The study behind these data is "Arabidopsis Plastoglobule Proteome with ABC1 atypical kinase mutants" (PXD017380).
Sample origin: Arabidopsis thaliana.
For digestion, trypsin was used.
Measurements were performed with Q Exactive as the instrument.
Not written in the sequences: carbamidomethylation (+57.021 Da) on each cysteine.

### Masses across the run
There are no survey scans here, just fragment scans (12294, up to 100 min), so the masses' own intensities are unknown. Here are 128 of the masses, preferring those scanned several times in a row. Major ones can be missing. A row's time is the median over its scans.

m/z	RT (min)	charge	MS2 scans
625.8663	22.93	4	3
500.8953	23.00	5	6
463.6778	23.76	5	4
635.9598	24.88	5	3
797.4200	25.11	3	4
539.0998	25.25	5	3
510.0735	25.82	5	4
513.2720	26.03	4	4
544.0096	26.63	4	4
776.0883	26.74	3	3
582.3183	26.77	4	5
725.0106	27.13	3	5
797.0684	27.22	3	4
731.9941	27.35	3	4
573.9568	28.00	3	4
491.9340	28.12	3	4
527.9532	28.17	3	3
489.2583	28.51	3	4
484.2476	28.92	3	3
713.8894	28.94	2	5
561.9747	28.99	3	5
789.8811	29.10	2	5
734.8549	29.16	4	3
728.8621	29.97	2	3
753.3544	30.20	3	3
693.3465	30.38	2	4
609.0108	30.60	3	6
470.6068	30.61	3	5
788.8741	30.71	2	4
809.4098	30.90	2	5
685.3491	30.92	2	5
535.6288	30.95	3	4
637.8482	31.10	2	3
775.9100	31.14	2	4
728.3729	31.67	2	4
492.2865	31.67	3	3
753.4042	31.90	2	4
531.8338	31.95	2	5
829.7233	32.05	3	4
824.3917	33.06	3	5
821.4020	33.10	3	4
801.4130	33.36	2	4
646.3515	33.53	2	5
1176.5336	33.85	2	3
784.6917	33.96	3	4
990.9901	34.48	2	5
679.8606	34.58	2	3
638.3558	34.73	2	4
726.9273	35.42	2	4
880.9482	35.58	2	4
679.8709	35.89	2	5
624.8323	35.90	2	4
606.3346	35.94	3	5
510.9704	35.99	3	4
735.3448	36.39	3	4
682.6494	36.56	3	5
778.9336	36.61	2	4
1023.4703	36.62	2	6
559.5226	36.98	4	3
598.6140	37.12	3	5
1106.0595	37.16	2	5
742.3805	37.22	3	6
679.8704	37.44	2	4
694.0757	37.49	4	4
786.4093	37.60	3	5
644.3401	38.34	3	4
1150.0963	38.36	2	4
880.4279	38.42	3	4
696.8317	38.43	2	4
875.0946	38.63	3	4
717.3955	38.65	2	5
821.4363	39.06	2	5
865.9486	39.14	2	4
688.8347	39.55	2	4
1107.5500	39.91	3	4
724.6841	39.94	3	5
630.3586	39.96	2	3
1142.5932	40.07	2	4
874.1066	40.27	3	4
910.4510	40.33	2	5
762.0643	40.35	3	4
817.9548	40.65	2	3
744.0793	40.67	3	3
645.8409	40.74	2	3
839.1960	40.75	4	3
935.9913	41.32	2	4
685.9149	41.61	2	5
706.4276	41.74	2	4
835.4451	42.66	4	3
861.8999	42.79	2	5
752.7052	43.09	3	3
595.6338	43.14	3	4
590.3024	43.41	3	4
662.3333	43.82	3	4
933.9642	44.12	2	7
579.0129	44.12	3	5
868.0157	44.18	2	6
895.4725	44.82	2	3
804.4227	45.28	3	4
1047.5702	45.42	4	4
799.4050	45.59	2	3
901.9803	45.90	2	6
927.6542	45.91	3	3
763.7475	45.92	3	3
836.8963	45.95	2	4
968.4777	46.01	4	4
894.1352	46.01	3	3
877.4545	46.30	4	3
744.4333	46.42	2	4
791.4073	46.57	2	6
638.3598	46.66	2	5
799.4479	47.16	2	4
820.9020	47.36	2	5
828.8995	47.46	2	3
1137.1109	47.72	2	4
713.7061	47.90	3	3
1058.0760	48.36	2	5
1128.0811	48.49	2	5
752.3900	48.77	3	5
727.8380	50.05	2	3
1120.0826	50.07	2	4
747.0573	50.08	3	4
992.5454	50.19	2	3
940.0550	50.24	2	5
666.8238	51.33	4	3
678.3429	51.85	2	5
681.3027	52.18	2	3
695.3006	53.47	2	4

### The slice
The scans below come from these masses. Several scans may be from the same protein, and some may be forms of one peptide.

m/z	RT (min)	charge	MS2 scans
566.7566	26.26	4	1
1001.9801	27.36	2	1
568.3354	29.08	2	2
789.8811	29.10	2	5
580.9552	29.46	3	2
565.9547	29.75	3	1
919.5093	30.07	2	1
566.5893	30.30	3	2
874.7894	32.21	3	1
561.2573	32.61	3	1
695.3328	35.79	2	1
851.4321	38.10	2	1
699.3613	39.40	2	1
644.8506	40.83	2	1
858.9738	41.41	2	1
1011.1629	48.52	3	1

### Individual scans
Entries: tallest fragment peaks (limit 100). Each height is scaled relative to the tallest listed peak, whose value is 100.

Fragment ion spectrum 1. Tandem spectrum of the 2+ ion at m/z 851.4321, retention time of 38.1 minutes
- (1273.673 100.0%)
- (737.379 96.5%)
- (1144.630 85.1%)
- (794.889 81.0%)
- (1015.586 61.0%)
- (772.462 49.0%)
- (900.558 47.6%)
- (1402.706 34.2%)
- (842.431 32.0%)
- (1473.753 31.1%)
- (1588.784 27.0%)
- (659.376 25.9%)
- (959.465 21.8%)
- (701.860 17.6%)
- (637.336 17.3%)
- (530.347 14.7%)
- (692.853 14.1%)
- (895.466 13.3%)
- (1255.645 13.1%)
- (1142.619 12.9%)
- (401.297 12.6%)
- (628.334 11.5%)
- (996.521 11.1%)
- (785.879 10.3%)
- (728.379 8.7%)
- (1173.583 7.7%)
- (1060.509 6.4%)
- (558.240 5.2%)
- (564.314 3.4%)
Likeliest peptide: IDAEEEDKLEEILR (prob. 99%)
Explained peaks:
b5+: 558.240
y10-H2O++: 628.334
y10++: 637.336
y5+: 659.376
y11-H2O++: 692.853
y11++: 701.860
y12-H2O++: 728.379
y12++: 737.379
y6+: 772.462
y13++: 794.889
parent-H2O++: 842.431
y7+: 900.558
y8+: 1015.586
y9+: 1144.630
y10+: 1273.673
y11+: 1402.706
y12+: 1473.753
y13+: 1588.784

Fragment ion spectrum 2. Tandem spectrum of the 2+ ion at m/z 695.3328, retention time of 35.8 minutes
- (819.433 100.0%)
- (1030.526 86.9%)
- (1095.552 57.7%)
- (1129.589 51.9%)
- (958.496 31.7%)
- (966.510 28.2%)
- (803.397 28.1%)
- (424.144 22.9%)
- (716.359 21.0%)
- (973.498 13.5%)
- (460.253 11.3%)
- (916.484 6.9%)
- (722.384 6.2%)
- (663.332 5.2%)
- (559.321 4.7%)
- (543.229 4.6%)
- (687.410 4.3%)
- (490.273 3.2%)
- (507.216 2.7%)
Likeliest peptide: FM[Oxidation]EFPYVSPTR (prob. 99%)
Explained peaks:
y4+: 460.253
y5+: 559.321
parent-CH4SO++: 663.332
y6+: 722.384
y7+: 819.433
y8+: 966.510
y9+: 1095.552

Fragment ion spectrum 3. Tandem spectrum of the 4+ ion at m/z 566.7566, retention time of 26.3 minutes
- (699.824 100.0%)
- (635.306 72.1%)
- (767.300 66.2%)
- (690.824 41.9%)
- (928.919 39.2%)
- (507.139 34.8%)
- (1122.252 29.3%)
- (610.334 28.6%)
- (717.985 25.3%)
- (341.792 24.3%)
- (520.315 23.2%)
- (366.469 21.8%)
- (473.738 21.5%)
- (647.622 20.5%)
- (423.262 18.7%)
Likeliest peptide: LFM[Oxidation]DEDVETDKDEASTM[Oxidation]KK (prob. 90%)
Explained peaks:
y5+: 610.334
y11++: 635.306
y12-H2O++: 690.824
y12++: 699.824
b6+: 767.300
y16++: 928.919

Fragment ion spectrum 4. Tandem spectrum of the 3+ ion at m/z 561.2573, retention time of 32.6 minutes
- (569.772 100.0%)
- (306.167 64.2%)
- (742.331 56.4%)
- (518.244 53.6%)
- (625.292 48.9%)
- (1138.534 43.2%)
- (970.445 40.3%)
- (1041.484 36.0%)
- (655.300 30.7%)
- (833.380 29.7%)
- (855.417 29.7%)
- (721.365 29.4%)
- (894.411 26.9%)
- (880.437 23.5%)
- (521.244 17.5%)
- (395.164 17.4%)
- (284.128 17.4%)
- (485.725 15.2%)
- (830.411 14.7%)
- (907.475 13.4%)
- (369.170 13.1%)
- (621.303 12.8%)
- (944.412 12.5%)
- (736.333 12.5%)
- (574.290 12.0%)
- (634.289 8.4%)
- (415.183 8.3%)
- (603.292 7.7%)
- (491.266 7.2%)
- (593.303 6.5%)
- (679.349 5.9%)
Likeliest peptide: DDALEPADLSHPDMR (prob. 99%)
Explained peaks:
PAD internal: 284.128
b4+: 415.183
y8++: 485.725
y4+: 518.244
y9++: 521.244
y10++: 569.772
PADLSH internal: 621.303
y11-H2O++: 625.292
y11++: 634.289
y5+: 655.300
y6+: 742.331
y7+: 855.417
y8+: 970.445
y9+: 1041.484
y10+: 1138.534

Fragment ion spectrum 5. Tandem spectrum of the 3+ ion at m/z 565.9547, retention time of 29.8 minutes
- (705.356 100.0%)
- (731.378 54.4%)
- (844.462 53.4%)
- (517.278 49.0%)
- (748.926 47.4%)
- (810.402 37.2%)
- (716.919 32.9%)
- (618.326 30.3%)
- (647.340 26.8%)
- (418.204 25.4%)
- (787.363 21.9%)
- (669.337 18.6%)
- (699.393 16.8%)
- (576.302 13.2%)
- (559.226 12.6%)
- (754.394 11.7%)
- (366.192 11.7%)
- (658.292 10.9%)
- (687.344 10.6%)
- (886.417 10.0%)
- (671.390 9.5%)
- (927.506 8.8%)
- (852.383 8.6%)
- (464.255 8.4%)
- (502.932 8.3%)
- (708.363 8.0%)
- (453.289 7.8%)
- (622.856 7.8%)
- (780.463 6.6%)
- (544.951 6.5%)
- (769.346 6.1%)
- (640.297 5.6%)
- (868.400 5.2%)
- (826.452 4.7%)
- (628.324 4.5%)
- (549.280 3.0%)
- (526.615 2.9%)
Likeliest peptide: KQLM[Oxidation]VDLM[Oxidation]STVENR (prob. 90%)
Explained peaks:
b6++: 366.192
y3+: 418.204
b4+: 517.278
y5+: 618.326
y6-H2O+: 687.344
y6+: 705.356
b6+: 731.378
b7-CH4SO+: 780.463
b7-H2O+: 826.452
b7+: 844.462
y7+: 852.383
Likely co-fragmented peptide: DLKEGDEVYANVSEK/3 at m/z 565.94, with y5+ 576.302, y6+ 647.340, y7+ 810.402, b8+ 886.417

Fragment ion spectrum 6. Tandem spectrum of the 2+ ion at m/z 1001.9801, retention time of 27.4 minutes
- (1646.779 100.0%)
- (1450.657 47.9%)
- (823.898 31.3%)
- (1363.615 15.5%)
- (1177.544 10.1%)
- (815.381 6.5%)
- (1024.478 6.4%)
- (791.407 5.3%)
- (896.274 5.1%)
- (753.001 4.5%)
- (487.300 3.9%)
Likeliest peptide: EQVPVSGESANNSGLSNTGR (prob. 90%)
Explained peaks:
y8+: 791.407
y17-NH3++: 815.381
y17++: 823.898
y12+: 1177.544
y14+: 1363.615
y15+: 1450.657
y17+: 1646.779

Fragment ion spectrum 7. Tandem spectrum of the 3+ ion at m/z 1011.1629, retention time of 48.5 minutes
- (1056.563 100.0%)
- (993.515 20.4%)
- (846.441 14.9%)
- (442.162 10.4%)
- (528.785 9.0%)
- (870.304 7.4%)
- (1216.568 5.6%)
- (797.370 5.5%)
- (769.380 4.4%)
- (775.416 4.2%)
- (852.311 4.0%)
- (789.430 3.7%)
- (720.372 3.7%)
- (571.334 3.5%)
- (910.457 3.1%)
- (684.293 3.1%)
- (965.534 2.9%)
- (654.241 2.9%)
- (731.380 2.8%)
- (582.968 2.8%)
Likeliest peptide: AFPLGGFVGFPDNDPDSEIPIDDENLLK (prob. 60%); else something unlisted (prob. 40%)
Explained peaks:
y9++: 528.785
y6+: 731.380
b8+: 789.430
b9+: 846.441
b10+: 993.515
y9+: 1056.563

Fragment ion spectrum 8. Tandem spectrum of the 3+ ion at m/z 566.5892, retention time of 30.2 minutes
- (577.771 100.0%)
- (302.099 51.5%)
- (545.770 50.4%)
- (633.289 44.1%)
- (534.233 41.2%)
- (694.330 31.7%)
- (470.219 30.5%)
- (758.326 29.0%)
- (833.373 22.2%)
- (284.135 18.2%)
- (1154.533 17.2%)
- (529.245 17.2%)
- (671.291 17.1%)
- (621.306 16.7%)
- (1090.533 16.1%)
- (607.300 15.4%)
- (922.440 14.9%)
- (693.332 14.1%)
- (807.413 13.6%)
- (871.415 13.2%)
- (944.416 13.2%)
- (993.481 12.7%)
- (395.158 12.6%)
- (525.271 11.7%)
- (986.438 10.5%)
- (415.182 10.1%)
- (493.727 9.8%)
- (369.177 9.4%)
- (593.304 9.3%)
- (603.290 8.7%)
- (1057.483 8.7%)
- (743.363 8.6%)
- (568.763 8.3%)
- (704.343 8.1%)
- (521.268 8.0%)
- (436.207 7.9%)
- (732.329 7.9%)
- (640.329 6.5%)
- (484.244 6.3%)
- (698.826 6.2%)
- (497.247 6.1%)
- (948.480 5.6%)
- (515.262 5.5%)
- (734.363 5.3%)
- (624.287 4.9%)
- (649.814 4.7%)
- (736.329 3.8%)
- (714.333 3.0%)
Compared with scan 4, the neutral mass is about 16.00 Da heavier. Shared peaks include scan 4's b4+. Shifted by that mass: that scan's y4+ to 534.233, y5+ to 671.291, y6+ to 758.326, y7+ to 871.415, y8+ to 986.438.
Likeliest peptide: DDALEPADLSHPDM[Oxidation]R (prob. 99%)
Explained peaks:
b3+: 302.099
b4+: 415.182
y7++: 436.207
PADLS internal: 484.244
y8++: 493.727
y9++: 529.245
y4+: 534.233
y10-CH4SO++: 545.770
y10-H2O++: 568.763
y10++: 577.771
y5-CH4SO+: 607.300
y11-H2O++: 633.289
y5+: 671.291
y6-CH4SO+: 694.330
y12++: 698.826
y13++: 734.363
y6+: 758.326
y7-CH4SO+: 807.413
y7+: 871.415
y8-CH4SO+: 922.440
y8+: 986.438
y9-CH4SO+: 993.481
y9+: 1057.483
y10-CH4SO+: 1090.533
y10+: 1154.533

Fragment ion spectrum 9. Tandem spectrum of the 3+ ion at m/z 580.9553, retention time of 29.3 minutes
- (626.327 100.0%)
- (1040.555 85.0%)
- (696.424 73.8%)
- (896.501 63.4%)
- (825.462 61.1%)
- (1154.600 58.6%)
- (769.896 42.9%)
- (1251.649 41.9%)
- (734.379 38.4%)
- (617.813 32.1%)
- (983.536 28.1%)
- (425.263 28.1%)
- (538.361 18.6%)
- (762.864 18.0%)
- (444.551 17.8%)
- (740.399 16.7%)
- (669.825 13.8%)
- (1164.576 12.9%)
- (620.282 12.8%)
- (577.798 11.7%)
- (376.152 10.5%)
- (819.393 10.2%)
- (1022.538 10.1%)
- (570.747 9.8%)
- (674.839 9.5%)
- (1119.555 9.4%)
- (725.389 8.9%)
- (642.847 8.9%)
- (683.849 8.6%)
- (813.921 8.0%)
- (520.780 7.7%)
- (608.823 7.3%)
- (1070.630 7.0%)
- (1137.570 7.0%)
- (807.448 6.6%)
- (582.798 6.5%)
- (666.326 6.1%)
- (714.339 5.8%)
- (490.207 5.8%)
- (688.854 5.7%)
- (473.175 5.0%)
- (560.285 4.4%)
Likeliest peptide: NFNNPNGSAEASLHIR (prob. 99%)
Explained peaks:
y3+: 425.263
b4-NH3+: 473.175
b4+: 490.207
y10++: 520.780
y11++: 577.798
y12-NH3++: 617.813
y12++: 626.327
y13-NH3++: 674.839
y6+: 696.424
y7-H2O+: 807.448
y7+: 825.462
y8+: 896.501
y9+: 983.536
y10-H2O+: 1022.538
y10+: 1040.555
y11-NH3+: 1137.570
y11+: 1154.600
y12+: 1251.649

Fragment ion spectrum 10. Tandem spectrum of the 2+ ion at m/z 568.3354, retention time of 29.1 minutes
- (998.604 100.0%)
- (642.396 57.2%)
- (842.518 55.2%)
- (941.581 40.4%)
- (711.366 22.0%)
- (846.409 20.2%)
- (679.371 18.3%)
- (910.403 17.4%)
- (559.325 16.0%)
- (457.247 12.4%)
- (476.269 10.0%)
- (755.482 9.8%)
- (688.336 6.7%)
Likeliest peptide: HGVSIPTVAVR (prob. 99%)
Explained peaks:
parent-H2O++: 559.325
y6+: 642.396
y7+: 755.482
y8+: 842.518
y9+: 941.581
y10+: 998.604

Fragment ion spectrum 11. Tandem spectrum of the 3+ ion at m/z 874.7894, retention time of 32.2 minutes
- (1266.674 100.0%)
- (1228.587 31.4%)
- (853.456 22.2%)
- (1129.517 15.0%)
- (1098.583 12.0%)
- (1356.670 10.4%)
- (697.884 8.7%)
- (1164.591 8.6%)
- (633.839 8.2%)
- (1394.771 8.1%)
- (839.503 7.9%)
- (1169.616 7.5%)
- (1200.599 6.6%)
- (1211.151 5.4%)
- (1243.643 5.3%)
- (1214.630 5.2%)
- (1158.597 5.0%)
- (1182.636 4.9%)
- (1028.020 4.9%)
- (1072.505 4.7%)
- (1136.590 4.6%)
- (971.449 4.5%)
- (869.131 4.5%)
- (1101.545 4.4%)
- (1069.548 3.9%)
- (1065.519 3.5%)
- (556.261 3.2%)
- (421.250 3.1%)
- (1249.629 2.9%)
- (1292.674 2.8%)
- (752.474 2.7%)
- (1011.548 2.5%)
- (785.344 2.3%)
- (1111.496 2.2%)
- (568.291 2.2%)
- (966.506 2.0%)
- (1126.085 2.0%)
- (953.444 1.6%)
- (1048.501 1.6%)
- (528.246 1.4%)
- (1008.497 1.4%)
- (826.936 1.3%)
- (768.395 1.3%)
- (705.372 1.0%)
Likeliest peptide: HGLIM[Oxidation]GCSVTGVKPASGDSPLQLGPK (prob. 99%)
Explained peaks:
b4+: 421.250
b11-H2O++: 556.261
b5+: 568.291
y13++: 633.839
y14++: 697.884
y7+: 752.474
b7+: 785.344
y8+: 839.503
parent-CH4SO+++: 853.456
b9-H2O+: 953.444
b9+: 971.449
b10-CH4SO+: 1008.497
y10+: 1011.548
y21++: 1028.020
b11-CH4SO+: 1065.519
y22-CH4SO++: 1069.548
b10+: 1072.505
y11+: 1098.583
y22++: 1101.545
b11-H2O+: 1111.496
b11+: 1129.517
b12-CH4SO+: 1164.591
y12+: 1169.616
y24-CH4SO++: 1182.636
y24++: 1214.630
b12+: 1228.587
y13-NH3+: 1249.629
y13+: 1266.674
b13-CH4SO+: 1292.674
b13+: 1356.670
y14+: 1394.771

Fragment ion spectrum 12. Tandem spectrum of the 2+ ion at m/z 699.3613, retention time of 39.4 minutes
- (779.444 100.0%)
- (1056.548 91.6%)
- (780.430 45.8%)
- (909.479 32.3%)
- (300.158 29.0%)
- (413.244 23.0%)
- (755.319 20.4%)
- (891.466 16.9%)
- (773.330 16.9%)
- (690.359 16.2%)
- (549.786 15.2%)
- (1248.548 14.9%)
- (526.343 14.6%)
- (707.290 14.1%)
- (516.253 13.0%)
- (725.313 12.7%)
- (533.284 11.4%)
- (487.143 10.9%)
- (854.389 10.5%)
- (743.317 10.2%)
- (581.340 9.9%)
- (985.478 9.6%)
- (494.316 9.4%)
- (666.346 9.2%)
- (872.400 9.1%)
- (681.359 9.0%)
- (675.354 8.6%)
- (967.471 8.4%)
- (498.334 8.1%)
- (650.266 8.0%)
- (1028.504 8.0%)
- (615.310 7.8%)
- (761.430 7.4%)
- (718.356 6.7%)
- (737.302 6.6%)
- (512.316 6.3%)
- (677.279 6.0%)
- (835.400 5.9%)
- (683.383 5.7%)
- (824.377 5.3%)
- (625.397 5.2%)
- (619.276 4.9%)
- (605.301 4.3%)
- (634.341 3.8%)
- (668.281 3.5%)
Likeliest peptide: unknown

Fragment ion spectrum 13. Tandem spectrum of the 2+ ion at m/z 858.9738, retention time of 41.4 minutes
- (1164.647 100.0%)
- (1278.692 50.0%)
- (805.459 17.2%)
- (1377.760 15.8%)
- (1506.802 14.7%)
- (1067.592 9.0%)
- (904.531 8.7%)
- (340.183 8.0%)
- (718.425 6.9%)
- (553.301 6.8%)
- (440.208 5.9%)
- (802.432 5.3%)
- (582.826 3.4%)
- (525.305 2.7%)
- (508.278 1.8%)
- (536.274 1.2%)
Likeliest peptide: LPEVNPYVSPSLFVR (prob. 99%)
Explained peaks:
a5+: 525.305
b5-NH3+: 536.274
b5+: 553.301
y10++: 582.826
y6+: 718.425
y14++: 802.432
y7+: 805.459
y8+: 904.531
y9+: 1067.592
y10+: 1164.647
y11+: 1278.692
y12+: 1377.760
y13+: 1506.802

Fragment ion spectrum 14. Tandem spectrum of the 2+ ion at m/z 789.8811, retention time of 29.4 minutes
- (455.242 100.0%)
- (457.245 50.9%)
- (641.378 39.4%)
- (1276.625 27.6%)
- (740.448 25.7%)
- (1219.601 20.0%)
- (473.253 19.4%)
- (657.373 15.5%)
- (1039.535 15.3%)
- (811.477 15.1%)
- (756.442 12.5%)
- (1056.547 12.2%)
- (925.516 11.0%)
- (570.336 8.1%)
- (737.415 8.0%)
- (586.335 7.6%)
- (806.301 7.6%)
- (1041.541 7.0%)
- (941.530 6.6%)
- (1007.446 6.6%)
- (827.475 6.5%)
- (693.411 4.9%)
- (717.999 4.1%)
Likeliest peptide: EEYGQTVMAIFYK (prob. 90%)
Explained peaks:
y3+: 457.245
y4+: 570.336
y5+: 641.378

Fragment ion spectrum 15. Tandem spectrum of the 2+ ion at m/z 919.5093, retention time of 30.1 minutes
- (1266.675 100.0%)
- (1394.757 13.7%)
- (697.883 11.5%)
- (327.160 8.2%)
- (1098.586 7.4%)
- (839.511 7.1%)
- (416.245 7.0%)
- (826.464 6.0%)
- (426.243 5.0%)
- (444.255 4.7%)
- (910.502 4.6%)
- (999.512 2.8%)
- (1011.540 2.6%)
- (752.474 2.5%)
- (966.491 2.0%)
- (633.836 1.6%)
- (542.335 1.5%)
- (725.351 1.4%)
Against scan 11, the neutral mass is about 784.34 Da lighter. The peaks in common include that scan's y7+, y8+, y10+, y11+, y13+, y13++, y14+ and y14++. Shifted by that mass: scan 11's b12+ to 444.255 (b5+ here).
Likeliest peptide: SVTGVKPASGDSPLQLGPK (prob. 90%)
Explained peaks:
b4-H2O+: 327.160
b5-H2O+: 426.243
b5+: 444.255
y5+: 542.335
y13++: 633.836
y14++: 697.883
y7+: 752.474
y17++: 826.464
y8+: 839.511
parent-H2O++: 910.502
b11+: 999.512
y10+: 1011.540
y11+: 1098.586
y13+: 1266.675
y14+: 1394.757

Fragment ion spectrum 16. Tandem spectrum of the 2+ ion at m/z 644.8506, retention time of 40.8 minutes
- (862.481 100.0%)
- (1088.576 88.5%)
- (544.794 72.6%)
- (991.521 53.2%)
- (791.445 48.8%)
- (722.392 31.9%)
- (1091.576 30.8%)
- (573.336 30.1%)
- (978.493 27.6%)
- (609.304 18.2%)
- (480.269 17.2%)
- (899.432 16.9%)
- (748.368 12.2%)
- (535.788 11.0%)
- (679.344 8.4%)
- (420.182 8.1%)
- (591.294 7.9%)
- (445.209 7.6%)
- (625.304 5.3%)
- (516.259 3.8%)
Likeliest peptide: SIPEAFAGIIDR (prob. 90%)
Explained peaks:
PEAF internal: 445.209
y10-H2O++: 535.788
y10++: 544.794
y5+: 573.336
y7+: 791.445
y8+: 862.481
y9+: 991.521
y10+: 1088.576

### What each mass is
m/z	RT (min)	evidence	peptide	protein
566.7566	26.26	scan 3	LFM[Oxidation]DEDVETDKDEASTM[Oxidation]KK	PTAC5
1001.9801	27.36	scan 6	EQVPVSGESANNSGLSNTGR	NFD3
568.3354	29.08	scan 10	HGVSIPTVAVR	hypothetical protein (A0A7G2EEC1)
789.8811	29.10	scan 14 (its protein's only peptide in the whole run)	EEYGQTVMAIFYK	ADP-ribosyl cyclase/cyclic ADP-ribose hydrolase (A0A178UI46) (rests on one peptide)
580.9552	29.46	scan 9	NFNNPNGSAEASLHIR	RCCR
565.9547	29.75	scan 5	KQLM[Oxidation]VDLM[Oxidation]STVENR	RCCR
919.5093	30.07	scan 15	SVTGVKPASGDSPLQLGPK	VTE3
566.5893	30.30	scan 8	DDALEPADLSHPDM[Oxidation]R	VTE3
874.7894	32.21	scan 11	HGLIM[Oxidation]GCSVTGVKPASGDSPLQLGPK	VTE3
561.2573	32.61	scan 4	DDALEPADLSHPDMR	VTE3
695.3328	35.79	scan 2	FM[Oxidation]EFPYVSPTR	RCCR
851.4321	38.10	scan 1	IDAEEEDKLEEILR	RCCR
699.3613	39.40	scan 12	no label	-
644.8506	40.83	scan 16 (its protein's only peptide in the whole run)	SIPEAFAGIIDR	EAAC (rests on one peptide)
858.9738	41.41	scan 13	LPEVNPYVSPSLFVR	RCCR
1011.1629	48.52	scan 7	AFPLGGFVGFPDNDPDSEIPIDDENLLK (uncertain)	ARASP, if the peptide is right

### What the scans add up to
- Scans 1, 2, 5, 9 and 13: 5 peptides of Red chlorophyll catabolite reductase, chloroplastic (RCCR, Q8LDU4). These scans cover residues 52-76, 92-107, 201-215 and 227-240 of its 319 residues.
- Scans 4, 8, 11 and 15: 3 peptides of 2-methyl-6-phytyl-1,4-hydroquinone methyltransferase, chloroplastic (VTE3, Q9LY74). These scans cover residues 99-113 and 265-290 of its 338 residues.